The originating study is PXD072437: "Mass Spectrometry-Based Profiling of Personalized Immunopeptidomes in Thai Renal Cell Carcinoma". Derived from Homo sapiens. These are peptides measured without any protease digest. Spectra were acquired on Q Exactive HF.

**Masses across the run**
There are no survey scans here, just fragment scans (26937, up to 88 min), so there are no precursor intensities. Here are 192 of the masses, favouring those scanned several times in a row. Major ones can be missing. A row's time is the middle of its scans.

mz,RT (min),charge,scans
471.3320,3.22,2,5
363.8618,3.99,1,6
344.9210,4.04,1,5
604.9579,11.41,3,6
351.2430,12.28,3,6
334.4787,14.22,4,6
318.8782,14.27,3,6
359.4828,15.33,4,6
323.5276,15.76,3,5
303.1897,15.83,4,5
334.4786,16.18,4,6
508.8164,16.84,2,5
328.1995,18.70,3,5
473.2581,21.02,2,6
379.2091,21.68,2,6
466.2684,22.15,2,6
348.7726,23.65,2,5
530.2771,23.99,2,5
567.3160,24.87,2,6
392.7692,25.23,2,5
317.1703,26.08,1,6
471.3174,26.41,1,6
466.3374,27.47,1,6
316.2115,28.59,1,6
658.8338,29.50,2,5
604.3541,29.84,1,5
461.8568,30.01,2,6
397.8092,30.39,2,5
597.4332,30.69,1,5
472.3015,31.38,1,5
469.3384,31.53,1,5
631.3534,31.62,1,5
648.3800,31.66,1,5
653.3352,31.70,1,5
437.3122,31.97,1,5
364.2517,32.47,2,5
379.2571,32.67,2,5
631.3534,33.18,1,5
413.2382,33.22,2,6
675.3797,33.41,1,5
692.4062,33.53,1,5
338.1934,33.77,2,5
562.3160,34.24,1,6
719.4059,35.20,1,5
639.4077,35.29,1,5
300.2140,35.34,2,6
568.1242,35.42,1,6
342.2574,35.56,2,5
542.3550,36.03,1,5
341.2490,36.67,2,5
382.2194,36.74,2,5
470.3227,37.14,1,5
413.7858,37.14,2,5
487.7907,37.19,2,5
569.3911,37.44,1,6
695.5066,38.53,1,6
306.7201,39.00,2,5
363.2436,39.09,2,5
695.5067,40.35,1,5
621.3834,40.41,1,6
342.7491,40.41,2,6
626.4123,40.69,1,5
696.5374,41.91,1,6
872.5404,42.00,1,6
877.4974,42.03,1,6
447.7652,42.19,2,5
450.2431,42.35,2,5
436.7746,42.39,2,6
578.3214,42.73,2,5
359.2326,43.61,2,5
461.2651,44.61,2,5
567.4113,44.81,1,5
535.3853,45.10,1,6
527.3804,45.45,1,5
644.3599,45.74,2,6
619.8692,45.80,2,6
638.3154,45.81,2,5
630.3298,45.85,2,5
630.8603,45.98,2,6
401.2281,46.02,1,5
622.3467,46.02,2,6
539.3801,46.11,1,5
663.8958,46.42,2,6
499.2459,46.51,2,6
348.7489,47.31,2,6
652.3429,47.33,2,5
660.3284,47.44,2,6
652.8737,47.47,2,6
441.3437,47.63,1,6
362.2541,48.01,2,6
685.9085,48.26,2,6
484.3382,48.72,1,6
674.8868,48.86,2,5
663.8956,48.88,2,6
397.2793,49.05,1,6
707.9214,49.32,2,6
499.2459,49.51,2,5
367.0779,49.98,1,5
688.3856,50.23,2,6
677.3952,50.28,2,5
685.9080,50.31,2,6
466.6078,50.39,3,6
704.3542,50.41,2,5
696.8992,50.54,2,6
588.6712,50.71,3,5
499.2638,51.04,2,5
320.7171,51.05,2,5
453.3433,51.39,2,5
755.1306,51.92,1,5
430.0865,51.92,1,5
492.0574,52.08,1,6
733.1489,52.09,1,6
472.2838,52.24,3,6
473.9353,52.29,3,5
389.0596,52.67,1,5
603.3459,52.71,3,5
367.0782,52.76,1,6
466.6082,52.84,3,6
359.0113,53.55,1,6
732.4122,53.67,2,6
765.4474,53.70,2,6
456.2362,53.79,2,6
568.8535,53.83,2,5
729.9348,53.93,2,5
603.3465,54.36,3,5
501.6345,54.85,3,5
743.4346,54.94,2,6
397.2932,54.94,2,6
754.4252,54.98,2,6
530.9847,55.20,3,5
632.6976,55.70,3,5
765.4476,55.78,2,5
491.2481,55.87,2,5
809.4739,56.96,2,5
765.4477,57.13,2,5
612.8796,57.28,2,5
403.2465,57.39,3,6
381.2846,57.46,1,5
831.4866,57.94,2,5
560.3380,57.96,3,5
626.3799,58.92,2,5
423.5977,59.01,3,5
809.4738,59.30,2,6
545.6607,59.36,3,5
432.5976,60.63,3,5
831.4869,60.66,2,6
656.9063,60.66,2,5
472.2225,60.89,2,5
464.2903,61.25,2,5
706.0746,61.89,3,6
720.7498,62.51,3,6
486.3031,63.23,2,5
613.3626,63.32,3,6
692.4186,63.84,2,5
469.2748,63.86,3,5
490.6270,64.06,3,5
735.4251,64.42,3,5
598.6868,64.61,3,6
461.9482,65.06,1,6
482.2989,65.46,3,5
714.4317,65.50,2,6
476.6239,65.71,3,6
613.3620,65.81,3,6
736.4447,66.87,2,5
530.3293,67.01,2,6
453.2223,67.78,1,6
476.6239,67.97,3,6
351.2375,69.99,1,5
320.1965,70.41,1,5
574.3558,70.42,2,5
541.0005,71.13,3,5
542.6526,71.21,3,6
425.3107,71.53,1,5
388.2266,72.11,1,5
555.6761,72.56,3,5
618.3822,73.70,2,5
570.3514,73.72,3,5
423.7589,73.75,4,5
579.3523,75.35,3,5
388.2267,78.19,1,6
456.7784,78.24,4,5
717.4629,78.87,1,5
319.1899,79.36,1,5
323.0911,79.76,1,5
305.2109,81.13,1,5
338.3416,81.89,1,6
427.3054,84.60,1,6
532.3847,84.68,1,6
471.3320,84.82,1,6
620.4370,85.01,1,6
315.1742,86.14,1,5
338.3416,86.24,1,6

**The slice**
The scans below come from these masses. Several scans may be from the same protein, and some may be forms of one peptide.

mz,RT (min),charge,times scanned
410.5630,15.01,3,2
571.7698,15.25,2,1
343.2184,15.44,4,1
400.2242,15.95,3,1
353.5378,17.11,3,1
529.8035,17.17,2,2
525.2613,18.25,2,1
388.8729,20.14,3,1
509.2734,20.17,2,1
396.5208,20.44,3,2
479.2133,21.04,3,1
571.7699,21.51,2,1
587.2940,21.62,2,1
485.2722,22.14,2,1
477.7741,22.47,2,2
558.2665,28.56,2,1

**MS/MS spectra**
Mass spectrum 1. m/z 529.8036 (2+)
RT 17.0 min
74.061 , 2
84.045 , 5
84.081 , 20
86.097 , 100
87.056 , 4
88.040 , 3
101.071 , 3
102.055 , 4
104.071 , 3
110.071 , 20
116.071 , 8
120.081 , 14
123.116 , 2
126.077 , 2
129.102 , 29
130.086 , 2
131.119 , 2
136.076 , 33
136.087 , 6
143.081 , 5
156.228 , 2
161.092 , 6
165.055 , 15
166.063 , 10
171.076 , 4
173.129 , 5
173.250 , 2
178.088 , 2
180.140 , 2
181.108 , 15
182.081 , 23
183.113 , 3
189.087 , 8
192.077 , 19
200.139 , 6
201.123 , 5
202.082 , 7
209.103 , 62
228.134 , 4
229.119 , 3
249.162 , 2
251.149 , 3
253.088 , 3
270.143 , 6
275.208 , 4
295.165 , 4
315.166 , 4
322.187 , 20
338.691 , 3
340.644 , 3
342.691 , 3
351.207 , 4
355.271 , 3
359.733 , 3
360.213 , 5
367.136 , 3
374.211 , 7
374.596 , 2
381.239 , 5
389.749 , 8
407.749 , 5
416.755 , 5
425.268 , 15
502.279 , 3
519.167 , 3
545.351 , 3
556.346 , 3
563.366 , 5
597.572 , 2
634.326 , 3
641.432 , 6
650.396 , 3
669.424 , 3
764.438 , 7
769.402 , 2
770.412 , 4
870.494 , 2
Annotated peaks: 84.081 (imm(K-NH3)) | 86.097 (imm(L/I)) | 87.056 (imm(N)) | 110.071 (imm(H)) | 136.076 (imm(Y)) | 173.129 (int. LS-CO) | 181.108 (a2) | 182.081 (y1) | 183.113 (int. LS-H2O) | 200.139 (int. NL-CO) | 201.123 (int. LS) | 202.082 (int. SN) | 209.103 (b2) | 228.134 (int. NL) | 251.149 (int. HI) | 295.165 (y2) | 315.166 (int. LSN) | 322.187 (b3) | 355.271 (int. IKL) | 360.213 (y6-H2O^2) | 374.211 (b7-NH3^2) | 416.755 (y7-H2O^2) | 545.351 (b5-H2O) | 563.366 (b5) | 650.396 (b6) | 764.438 (b7)
Assignment: AHIKLSNLY - secure

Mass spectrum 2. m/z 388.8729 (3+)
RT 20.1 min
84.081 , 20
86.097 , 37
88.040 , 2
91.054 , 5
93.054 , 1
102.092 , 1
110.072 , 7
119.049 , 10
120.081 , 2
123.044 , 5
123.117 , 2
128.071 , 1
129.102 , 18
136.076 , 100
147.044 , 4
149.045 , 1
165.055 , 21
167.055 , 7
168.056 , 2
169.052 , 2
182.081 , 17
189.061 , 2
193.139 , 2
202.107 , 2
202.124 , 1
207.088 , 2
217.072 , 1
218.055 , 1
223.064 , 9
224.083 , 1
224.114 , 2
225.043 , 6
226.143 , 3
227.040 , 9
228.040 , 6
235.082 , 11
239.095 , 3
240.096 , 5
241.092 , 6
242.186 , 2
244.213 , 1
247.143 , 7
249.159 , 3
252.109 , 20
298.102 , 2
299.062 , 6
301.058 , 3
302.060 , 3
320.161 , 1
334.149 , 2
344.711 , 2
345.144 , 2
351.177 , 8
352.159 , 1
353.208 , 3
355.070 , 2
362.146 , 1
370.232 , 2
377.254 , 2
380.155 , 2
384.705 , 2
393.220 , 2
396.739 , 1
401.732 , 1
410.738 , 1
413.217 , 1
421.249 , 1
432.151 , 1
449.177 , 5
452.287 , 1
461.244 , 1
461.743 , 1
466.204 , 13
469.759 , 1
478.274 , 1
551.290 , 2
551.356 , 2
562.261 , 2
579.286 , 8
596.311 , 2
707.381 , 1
Annotated peaks: 84.081 (imm(K-NH3)) | 86.097 (imm(L/I)) | 88.040 (imm(D)) | 110.072 (imm(H)) | 136.076 (imm(Y)) | 182.081 (y1) | 224.114 (a2) | 235.082 (b2-NH3) | 242.186 (int. IK) | 252.109 (b2) | 334.149 (b3-NH3) | 345.144 (y2) | 351.177 (b3) | 352.159 (int. HVD) | 401.732 (b7-H2O^2) | 410.738 (b7^2) | 449.177 (b4-NH3) | 466.204 (b4) | 551.290 (a5) | 562.261 (b5-NH3) | 579.286 (b5) | 707.381 (b6)
Assignment: NHVDIKIYY - secure

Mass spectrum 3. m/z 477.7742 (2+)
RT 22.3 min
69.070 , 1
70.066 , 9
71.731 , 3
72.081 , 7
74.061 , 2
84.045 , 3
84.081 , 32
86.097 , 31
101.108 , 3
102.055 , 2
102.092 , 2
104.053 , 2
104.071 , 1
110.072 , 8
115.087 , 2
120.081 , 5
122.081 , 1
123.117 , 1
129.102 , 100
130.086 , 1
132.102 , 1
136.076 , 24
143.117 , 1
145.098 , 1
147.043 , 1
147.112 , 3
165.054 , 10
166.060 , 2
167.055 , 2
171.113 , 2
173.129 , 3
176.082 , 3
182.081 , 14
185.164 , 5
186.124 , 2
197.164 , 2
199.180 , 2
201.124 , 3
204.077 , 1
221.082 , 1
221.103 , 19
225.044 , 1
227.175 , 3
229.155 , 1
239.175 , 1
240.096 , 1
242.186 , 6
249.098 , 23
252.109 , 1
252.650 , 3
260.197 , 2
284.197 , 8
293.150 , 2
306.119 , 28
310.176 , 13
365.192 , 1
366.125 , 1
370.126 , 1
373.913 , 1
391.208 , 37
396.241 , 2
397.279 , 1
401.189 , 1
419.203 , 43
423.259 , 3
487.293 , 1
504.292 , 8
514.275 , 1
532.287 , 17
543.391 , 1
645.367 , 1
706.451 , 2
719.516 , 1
Annotated peaks: 84.045 (a1) | 84.081 (imm(K-NH3)) | 86.097 (imm(L/I)) | 101.108 (imm(K)) | 110.072 (imm(H)) | 136.076 (imm(Y)) | 143.117 (int. GI-CO) | 171.113 (int. GI) | 182.081 (y1) | 199.180 (int. II-CO) | 221.103 (a2) | 227.175 (int. II) | 242.186 (int. LK) | 249.098 (b2) | 284.197 (int. GII) | 293.150 (y2-NH3) | 306.119 (b3) | 310.176 (y2) | 391.208 (a4) | 397.279 (int. GIIL) | 401.189 (b4-H2O) | 419.203 (b4) | 423.259 (y3) | 504.292 (a5) | 514.275 (b5-H2O) | 532.287 (b5) | 645.367 (b6) | 706.451 (y6)
Assignment: [-17.0265]-QHGIILKY - secure

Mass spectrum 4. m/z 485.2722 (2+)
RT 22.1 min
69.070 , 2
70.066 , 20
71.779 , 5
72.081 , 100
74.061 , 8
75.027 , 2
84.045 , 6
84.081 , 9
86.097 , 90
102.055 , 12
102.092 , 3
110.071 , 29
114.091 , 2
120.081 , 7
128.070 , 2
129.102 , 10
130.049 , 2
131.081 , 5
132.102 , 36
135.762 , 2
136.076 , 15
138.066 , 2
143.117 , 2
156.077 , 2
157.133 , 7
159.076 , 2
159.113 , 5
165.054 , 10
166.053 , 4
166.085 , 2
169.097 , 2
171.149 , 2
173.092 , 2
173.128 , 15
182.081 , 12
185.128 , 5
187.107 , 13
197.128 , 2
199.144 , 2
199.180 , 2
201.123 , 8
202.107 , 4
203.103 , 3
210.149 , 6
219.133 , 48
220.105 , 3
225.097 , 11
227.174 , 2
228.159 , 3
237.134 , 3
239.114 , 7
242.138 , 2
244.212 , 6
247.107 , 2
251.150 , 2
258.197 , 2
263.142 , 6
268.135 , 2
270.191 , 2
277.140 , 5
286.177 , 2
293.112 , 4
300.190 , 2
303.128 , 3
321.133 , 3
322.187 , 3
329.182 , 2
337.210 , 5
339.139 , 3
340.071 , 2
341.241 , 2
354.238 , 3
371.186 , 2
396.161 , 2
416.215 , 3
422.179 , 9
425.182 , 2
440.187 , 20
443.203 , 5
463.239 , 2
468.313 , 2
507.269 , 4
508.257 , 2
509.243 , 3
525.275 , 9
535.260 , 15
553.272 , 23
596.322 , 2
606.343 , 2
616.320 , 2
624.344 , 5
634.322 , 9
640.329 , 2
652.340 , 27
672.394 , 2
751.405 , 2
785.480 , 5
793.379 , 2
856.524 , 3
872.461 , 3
Annotated peaks: 72.081 (imm(V)) | 74.061 (imm(T)) | 86.097 (imm(L/I)) | 110.071 (imm(H)) | 114.091 (y1-H2O) | 132.102 (y1) | 159.113 (int. VS-CO) | 169.097 (int. VS-H2O) | 171.149 (int. VV-CO) | 187.107 (int. VS) | 199.144 (int. VV) | 201.123 (y2-H2O) | 219.133 (y2) | 225.097 (b2) | 268.135 (b5-H2O^2) | 277.140 (b5^2) | 286.177 (int. VVS) | 300.190 (y3-H2O) | 303.128 (int. SNT) | 321.133 (b3-H2O) | 329.182 (int. NTI) | 339.139 (b3) | 416.215 (int. SNTI) | 422.179 (b4-H2O) | 440.187 (b4) | 525.275 (a5) | 535.260 (b5-H2O) | 553.272 (b5) | 624.344 (a6) | 652.340 (b6) | 751.405 (b7)
Assignment: HSNTIVVSL - secure

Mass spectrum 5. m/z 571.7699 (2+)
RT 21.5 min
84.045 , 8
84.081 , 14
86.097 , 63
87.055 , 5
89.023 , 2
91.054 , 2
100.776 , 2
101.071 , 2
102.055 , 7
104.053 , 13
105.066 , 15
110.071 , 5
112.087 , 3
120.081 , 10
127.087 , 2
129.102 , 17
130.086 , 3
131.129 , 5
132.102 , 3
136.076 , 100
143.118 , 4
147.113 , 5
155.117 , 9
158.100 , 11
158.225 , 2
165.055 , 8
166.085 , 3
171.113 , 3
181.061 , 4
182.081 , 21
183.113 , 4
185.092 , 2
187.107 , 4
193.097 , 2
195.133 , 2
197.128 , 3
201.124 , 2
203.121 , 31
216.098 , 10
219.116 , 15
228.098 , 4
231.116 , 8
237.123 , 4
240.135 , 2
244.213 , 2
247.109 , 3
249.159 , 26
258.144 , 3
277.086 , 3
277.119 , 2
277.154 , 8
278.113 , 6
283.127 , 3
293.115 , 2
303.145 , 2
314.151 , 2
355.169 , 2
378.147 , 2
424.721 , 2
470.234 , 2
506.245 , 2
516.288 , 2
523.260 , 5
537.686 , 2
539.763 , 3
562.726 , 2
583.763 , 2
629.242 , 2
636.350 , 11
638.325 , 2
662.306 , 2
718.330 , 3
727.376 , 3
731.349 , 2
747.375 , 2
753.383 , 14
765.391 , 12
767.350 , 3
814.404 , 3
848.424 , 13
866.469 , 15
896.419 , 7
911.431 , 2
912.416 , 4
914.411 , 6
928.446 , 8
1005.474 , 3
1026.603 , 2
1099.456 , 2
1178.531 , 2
Annotated peaks: 84.045 (imm(E-H2O)) | 86.097 (imm(L/I)) | 87.055 (imm(N)) | 102.055 (imm(E)) | 104.053 (imm(M)) | 112.087 (imm(R-NH3)) | 136.076 (imm(Y)) | 182.081 (y1) | 203.121 (a2) | 219.116 (int. VM[+15.9949]-CO) | 231.116 (b2) | 247.109 (int. VM[+15.9949]) | 277.086 (int. M[+15.9949]E) | 314.151 (b3-CH4SO) | 378.147 (b3) | 506.245 (y8^2) | 523.260 (y4) | 636.350 (y5) | 747.375 (y6-H2O) | 765.391 (y6) | 848.424 (y7-CH4SO) | 912.416 (y7)
Assignment: MVM[+15.9949]EIRNAY - probable

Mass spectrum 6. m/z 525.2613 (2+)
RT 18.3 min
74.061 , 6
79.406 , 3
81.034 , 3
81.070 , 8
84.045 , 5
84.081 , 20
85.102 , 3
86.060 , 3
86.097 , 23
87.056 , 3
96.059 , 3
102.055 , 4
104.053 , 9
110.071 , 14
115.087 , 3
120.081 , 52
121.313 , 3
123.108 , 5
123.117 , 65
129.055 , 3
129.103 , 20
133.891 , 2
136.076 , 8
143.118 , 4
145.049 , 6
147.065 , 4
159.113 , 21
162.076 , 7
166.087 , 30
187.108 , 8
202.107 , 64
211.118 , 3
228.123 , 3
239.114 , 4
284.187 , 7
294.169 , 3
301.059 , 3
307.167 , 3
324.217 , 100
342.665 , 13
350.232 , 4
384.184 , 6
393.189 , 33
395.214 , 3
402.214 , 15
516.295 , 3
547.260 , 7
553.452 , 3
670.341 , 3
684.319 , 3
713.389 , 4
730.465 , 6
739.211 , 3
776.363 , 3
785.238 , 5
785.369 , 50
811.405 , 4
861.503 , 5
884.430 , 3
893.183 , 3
Annotated peaks: 74.061 (a1) | 110.071 (imm(H)) | 120.081 (imm(F)) | 166.087 (y1) | 211.118 (a2) | 239.114 (b2) | 307.167 (b5^2) | 384.184 (b7-H2O^2) | 393.189 (b7^2) | 395.214 (b3) | 670.341 (b6) | 785.369 (b7) | 811.405 (y7) | 884.430 (b8)
Assignment: THRAFGDVF - secure

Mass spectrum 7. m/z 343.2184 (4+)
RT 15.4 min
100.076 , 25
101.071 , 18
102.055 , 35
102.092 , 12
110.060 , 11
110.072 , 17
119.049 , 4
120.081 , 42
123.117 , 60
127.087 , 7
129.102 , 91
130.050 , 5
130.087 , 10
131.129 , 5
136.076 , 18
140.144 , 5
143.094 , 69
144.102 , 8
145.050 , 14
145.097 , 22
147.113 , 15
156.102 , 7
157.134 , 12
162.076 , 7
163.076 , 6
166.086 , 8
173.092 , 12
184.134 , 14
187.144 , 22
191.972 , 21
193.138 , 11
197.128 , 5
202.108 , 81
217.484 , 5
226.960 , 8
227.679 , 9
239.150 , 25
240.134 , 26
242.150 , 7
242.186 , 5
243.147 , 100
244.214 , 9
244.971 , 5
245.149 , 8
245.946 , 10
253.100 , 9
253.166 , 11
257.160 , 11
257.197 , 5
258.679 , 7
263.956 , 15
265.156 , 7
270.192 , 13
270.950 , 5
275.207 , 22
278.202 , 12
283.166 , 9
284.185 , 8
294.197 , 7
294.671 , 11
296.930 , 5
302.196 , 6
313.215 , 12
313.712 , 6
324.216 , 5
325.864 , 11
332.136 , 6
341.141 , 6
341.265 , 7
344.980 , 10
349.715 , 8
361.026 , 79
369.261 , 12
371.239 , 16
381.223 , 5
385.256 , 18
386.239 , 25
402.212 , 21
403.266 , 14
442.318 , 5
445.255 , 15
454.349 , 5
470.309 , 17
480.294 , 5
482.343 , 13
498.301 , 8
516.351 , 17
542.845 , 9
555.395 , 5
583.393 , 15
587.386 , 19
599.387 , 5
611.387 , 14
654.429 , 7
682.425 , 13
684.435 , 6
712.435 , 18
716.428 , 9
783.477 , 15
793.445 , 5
Annotated peaks: 101.071 (imm(Q)) | 102.055 (imm(E)) | 129.102 (y1-H2O) | 130.087 (y1-NH3) | 145.097 (a2) | 147.113 (y1) | 173.092 (b2) | 257.197 (y2-H2O) | 258.679 (y4^2) | 275.207 (y2) | 294.197 (y5^2) | 349.715 (y6-H2O^2) | 385.256 (y3-H2O) | 386.239 (y3-NH3) | 403.266 (y3) | 516.351 (y4) | 542.845 (y9^2) | 587.386 (y5) | 599.387 (y10^2) | 654.429 (b6) | 716.428 (y6) | 783.477 (b7)
Assignment: ATIRVLEAIQKK - probable

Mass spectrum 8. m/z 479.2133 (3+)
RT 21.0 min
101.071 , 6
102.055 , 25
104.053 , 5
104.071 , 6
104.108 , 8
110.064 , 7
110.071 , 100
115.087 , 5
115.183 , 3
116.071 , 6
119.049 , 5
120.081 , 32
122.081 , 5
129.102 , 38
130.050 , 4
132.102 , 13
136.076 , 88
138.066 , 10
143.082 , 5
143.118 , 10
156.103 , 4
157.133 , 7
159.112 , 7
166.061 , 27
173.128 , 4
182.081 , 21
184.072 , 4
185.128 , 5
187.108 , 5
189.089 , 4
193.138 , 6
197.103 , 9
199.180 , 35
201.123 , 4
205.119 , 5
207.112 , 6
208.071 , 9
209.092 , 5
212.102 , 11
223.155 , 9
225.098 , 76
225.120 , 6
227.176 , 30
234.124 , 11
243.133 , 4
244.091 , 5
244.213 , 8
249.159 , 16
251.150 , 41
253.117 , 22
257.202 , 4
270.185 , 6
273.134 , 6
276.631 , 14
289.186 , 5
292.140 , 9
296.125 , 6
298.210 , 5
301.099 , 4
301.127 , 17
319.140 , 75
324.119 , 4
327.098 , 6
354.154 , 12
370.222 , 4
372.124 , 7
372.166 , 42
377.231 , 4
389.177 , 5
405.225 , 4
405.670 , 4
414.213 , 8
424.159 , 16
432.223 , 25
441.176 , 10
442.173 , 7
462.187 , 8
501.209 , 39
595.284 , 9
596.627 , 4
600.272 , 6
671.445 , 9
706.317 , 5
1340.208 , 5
Annotated peaks: 102.055 (imm(E)) | 110.071 (imm(H)) | 120.081 (imm(F)) | 136.076 (imm(Y)) | 182.081 (y1) | 197.103 (a2) | 212.102 (int. PN) | 223.155 (int. IH-CO) | 225.098 (b2) | 244.091 (int. NE) | 251.150 (int. IH) | 301.127 (y2-H2O) | 319.140 (y2) | 354.154 (b3-H2O) | 372.166 (b3) | 414.213 (y3-H2O) | 432.223 (y3) | 501.209 (b4) | 595.284 (y4) | 706.317 (y5-H2O)
Assignment: SHFEPNEYIHY - secure

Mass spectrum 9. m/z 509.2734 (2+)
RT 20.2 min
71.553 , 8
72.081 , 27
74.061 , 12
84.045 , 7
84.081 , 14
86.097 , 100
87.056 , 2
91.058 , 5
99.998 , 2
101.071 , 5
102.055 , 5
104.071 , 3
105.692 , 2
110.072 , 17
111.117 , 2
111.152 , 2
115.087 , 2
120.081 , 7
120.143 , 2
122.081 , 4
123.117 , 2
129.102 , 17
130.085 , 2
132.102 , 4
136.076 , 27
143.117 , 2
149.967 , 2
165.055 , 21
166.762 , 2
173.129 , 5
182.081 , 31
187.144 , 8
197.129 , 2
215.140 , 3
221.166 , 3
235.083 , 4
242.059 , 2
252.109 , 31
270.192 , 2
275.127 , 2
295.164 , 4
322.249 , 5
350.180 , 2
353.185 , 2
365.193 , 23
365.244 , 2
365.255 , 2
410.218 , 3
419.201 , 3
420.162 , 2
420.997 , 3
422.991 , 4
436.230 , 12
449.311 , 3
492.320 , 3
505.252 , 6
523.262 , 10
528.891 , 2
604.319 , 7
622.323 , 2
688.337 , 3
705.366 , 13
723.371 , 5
Annotated peaks: 72.081 (imm(V)) | 74.061 (imm(T)) | 86.097 (imm(L/I)) | 87.056 (a1) | 110.072 (imm(H)) | 136.076 (imm(Y)) | 182.081 (y1) | 187.144 (int. TL-CO) | 197.129 (int. TL-H2O) | 215.140 (int. TL) | 235.083 (b2-NH3) | 252.109 (b2) | 295.164 (y2) | 353.185 (b7-H2O^2) | 365.193 (b3) | 410.218 (b8-NH3^2) | 419.201 (b4-NH3) | 436.230 (b4) | 505.252 (b5-H2O) | 523.262 (b5) | 604.319 (b6-H2O) | 705.366 (b7-H2O) | 723.371 (b7)
Assignment: NHIASVTLY - secure

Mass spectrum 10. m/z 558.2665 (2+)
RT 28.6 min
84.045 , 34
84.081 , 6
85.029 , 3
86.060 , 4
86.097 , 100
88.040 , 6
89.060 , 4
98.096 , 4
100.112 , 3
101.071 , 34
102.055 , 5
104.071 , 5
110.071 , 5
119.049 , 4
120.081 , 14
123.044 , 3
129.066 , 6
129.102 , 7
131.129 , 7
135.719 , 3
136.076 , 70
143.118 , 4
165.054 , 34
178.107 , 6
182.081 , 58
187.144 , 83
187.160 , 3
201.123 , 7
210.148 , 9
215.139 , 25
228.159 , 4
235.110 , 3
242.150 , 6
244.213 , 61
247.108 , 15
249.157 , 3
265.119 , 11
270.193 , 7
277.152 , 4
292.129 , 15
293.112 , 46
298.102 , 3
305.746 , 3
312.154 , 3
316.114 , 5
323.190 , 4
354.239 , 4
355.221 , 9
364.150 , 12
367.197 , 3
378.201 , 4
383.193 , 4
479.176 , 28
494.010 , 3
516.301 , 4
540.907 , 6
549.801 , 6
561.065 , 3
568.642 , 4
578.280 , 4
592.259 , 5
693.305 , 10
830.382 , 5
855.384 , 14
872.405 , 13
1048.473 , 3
Annotated peaks: 84.045 (imm(E-H2O)) | 86.097 (imm(L/I)) | 88.040 (imm(D)) | 101.071 (imm(Q)) | 102.055 (imm(E)) | 136.076 (imm(Y)) | 182.081 (y1) | 187.144 (a2) | 215.139 (b2) | 242.150 (int. LQ) | 249.157 (int. IY-CO) | 277.152 (int. IY) | 292.129 (y2-H2O) | 293.112 (y2-NH3) | 298.102 (int. EAD-H2O) | 316.114 (int. EAD) | 364.150 (int. YEA) | 378.201 (b3) | 479.176 (int. YEAD) | 578.280 (b5) | 592.259 (y5-NH3) | 693.305 (b6)
Assignment: TIYEADLQY - secure

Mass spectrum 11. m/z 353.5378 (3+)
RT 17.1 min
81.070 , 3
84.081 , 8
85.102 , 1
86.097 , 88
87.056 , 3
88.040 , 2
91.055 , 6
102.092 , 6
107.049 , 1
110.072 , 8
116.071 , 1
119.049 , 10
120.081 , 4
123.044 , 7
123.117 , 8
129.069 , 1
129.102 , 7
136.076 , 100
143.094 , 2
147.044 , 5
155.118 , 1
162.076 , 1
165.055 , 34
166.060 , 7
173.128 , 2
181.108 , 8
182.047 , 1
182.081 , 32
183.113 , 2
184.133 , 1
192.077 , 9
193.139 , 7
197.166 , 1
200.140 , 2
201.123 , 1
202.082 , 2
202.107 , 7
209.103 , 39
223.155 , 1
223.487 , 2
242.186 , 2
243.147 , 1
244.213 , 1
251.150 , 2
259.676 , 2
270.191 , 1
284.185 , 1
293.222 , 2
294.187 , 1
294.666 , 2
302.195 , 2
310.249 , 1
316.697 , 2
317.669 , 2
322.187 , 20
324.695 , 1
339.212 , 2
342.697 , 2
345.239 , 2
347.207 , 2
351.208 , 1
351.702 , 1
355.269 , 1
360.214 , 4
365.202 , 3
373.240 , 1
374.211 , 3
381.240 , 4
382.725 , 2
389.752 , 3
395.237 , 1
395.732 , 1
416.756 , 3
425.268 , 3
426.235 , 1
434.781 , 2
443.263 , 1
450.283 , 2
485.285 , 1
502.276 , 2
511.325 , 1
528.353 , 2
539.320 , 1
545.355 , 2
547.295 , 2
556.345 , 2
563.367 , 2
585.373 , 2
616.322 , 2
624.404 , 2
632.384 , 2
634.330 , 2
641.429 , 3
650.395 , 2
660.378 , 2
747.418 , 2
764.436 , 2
The same neutral mass as scan 1, in a different charge state and at about the same time. Recurring here: that scan's b2, b3, b5, b6, b7 and y1.
Annotated peaks: 84.081 (imm(K-NH3)) | 86.097 (imm(L/I)) | 87.056 (imm(N)) | 110.072 (imm(H)) | 136.076 (imm(Y)) | 173.128 (int. LS-CO) | 181.108 (a2) | 182.081 (y1) | 183.113 (int. LS-H2O) | 201.123 (int. LS) | 202.082 (int. SN) | 209.103 (b2) | 223.155 (int. HI-CO) | 242.186 (int. IK) | 251.150 (int. HI) | 316.697 (b6-H2O^2) | 322.187 (b3) | 355.269 (int. IKL) | 360.214 (y6-H2O^2) | 374.211 (b7-NH3^2) | 382.725 (b7^2) | 416.756 (y7-H2O^2) | 443.263 (int. KLSN) | 450.283 (b4) | 485.285 (y8-H2O^2) | 545.355 (b5-H2O) | 563.367 (b5) | 632.384 (b6-H2O) | 650.395 (b6) | 747.418 (b7-NH3) | 764.436 (b7)
Assignment: AHIKLSNLY - secure

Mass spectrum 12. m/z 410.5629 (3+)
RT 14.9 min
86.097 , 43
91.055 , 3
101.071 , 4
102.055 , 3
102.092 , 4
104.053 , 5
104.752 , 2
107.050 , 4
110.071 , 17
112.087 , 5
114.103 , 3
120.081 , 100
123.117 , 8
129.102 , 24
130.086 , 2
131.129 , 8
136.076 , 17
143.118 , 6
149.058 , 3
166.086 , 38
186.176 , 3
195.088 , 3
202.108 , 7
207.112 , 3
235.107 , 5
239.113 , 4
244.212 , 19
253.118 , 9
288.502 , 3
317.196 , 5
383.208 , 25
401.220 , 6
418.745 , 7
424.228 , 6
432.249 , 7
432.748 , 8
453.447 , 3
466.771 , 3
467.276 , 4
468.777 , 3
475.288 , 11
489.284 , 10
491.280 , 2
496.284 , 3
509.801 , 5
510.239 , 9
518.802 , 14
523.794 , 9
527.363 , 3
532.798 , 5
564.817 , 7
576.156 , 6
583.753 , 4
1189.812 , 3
Annotated peaks: 86.097 (imm(L/I)) | 110.071 (imm(H)) | 112.087 (imm(R-NH3)) | 120.081 (imm(F)) | 166.086 (y1) | 235.107 (y2-H2O) | 239.113 (b2) | 253.118 (y2) | 383.208 (b6^2) | 424.228 (b7-NH3^2) | 489.284 (b8^2) | 496.284 (y8^2) | 510.239 (b4) | 523.794 (b9-H2O^2) | 532.798 (b9^2) | 564.817 (y9^2)
Assignment: THRDVRVLSF - secure

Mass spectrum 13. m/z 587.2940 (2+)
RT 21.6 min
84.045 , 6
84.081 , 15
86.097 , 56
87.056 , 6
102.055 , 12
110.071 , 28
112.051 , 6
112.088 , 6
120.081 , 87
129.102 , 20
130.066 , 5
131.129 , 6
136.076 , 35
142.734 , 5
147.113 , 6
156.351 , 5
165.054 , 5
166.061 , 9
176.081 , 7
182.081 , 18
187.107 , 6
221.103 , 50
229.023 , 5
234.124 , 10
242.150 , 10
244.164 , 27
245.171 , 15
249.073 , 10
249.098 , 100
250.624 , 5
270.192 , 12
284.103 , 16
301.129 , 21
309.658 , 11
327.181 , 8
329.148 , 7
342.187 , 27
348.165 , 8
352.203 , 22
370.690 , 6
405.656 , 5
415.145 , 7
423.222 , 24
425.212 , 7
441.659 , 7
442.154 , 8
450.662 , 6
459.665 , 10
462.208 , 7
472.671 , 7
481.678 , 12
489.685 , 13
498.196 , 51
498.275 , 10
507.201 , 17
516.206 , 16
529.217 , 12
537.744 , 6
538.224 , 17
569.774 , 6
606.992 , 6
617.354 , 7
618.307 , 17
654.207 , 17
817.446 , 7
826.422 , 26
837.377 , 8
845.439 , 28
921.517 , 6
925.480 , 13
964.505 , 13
Annotated peaks: 84.045 (a1) | 86.097 (imm(L/I)) | 87.056 (imm(N)) | 110.071 (imm(H)) | 112.088 (imm(R-NH3)) | 120.081 (imm(F)) | 136.076 (imm(Y)) | 182.081 (y1) | 221.103 (a2) | 249.098 (b2) | 270.192 (int. RI) | 309.658 (b5^2) | 329.148 (y2) | 348.165 (b3) | 423.222 (b7^2) | 462.208 (b4) | 498.275 (int. NRIN) | 618.307 (b5) | 817.446 (a7) | 826.422 (y6) | 845.439 (b7) | 925.480 (y7)
Assignment: [-17.0265]-QHVNRINFY - secure

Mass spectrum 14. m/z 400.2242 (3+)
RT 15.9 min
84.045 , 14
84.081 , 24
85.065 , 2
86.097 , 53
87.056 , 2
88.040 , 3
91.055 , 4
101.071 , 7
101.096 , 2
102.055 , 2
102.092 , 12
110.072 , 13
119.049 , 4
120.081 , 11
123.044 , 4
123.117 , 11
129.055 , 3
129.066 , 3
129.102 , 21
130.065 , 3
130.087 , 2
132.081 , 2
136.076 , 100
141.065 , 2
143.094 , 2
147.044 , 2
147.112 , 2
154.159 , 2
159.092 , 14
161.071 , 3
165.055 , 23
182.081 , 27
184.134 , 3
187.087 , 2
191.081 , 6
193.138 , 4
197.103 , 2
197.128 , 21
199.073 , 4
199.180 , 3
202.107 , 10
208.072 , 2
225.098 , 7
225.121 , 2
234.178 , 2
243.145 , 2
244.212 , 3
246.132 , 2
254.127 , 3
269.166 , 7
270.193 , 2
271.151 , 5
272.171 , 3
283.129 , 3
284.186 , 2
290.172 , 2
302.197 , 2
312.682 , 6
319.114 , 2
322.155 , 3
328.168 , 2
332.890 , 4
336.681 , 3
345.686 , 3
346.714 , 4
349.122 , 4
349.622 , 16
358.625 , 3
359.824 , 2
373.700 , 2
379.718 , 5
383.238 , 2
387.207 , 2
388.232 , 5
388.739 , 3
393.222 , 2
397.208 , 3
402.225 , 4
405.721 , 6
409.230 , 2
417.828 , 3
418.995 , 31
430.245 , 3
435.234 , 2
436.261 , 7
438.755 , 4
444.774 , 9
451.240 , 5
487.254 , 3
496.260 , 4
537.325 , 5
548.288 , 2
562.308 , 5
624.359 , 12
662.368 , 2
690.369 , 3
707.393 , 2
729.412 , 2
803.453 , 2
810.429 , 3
Annotated peaks: 84.045 (imm(Q-NH3)) | 84.081 (imm(K-NH3)) | 86.097 (imm(L/I)) | 87.056 (a1) | 101.071 (imm(Q)) | 136.076 (imm(Y)) | 182.081 (y1) | 254.127 (b2-NH3) | 271.151 (b2) | 283.129 (y2) | 336.681 (b5-H2O^2) | 345.686 (b5^2) | 393.222 (b6-H2O^2) | 402.225 (b6^2) | 562.308 (b4) | 662.368 (a5) | 690.369 (b5) | 803.453 (b6)
Assignment: NRYKQLLTY - secure

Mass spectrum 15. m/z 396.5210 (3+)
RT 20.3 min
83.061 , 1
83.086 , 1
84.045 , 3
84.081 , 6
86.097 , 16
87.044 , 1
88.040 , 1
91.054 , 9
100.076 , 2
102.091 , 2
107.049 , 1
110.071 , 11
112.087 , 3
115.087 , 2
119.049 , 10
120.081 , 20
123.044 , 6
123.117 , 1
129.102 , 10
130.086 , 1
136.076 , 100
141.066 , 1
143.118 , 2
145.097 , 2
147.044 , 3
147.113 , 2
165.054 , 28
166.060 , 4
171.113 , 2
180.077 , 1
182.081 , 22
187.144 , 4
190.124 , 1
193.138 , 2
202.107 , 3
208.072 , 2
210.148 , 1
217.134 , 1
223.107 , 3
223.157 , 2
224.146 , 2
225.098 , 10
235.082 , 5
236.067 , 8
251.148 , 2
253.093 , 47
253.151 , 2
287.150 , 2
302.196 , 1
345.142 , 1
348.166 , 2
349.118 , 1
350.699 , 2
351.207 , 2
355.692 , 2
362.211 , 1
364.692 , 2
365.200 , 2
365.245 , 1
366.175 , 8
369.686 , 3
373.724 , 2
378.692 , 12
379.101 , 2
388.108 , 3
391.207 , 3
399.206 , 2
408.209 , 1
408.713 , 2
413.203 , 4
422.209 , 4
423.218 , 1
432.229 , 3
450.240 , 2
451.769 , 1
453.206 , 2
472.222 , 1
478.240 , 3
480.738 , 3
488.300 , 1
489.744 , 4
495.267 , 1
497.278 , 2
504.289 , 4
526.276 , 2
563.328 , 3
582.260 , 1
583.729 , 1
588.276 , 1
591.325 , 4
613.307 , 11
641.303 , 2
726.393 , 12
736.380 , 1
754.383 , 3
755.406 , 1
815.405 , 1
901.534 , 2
Annotated peaks: 86.097 (imm(L/I)) | 88.040 (a1) | 110.071 (imm(H)) | 112.087 (imm(R-NH3)) | 120.081 (imm(F)) | 136.076 (imm(Y)) | 182.081 (y1) | 223.157 (int. HL-CO) | 225.098 (a2) | 235.082 (b2-H2O) | 251.148 (int. HL) | 253.093 (b2) | 345.142 (y2) | 348.166 (b3-H2O) | 366.175 (b3) | 369.686 (b6-H2O^2) | 378.692 (b6^2) | 391.207 (int. SFR) | 413.203 (b7-H2O^2) | 422.209 (b7^2) | 453.206 (b4) | 478.240 (int. SFRS) | 504.289 (int. LSFR) | 582.260 (b5-H2O) | 588.276 (y4)
Assignment: DHLSFRSYY - secure

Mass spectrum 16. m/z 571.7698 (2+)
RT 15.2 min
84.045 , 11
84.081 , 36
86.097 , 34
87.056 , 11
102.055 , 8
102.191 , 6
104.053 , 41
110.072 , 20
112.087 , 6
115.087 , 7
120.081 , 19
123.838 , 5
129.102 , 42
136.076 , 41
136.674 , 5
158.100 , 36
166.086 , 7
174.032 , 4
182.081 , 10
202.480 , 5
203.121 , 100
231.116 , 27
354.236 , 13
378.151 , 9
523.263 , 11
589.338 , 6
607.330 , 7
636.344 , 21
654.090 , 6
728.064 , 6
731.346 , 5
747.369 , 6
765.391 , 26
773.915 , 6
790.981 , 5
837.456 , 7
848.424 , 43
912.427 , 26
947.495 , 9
Same precursor as scan 5, but 6 min earlier. Recurring here: that scan's b2, b3, y1, y4, y5, y6 and y7.
Annotated peaks: 84.045 (imm(E-H2O)) | 86.097 (imm(L/I)) | 87.056 (imm(N)) | 102.055 (imm(E)) | 104.053 (imm(M)) | 112.087 (imm(R-NH3)) | 136.076 (imm(Y)) | 182.081 (y1) | 203.121 (a2) | 231.116 (b2) | 378.151 (b3) | 523.263 (y4) | 636.344 (y5) | 747.369 (y6-H2O) | 765.391 (y6) | 848.424 (y7-CH4SO) | 912.427 (y7) | 947.495 (y8-CH4SO)
Assignment: MVM[+15.9949]EIRNAY - secure

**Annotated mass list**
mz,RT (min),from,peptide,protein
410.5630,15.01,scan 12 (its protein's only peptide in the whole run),THRDVRVLSF,DEDD (rests on one peptide)
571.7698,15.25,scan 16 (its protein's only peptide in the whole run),MVM[+15.9949]EIRNAY,PSME1 (rests on one peptide)
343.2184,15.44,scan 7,ATIRVLEAIQKK,SIN3A
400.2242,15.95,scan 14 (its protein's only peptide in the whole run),NRYKQLLTY,COPS2 (rests on one peptide)
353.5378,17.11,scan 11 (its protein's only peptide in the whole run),AHIKLSNLY,TPR (rests on one peptide)
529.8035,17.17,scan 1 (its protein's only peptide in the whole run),AHIKLSNLY,TPR (rests on one peptide)
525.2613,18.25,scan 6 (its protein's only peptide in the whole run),THRAFGDVF,PICK1 (rests on one peptide)
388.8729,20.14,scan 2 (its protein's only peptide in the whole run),NHVDIKIYY,TM9SF2 (rests on one peptide)
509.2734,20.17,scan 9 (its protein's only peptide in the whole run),NHIASVTLY,PHAF1 (rests on one peptide)
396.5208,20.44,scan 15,DHLSFRSYY,SF3B3
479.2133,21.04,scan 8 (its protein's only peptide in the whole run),SHFEPNEYIHY,ACO2 (rests on one peptide)
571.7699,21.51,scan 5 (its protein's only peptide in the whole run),MVM[+15.9949]EIRNAY,PSME1 (rests on one peptide)
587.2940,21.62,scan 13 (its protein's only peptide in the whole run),[-17.0265]-QHVNRINFY,NUSAP1 (rests on one peptide)
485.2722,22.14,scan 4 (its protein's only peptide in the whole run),HSNTIVVSL,STX5 (rests on one peptide)
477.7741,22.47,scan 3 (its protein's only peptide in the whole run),[-17.0265]-QHGIILKY,ARL6IP1 (rests on one peptide)
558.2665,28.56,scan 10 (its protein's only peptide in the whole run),TIYEADLQY,ITGA1 (rests on one peptide)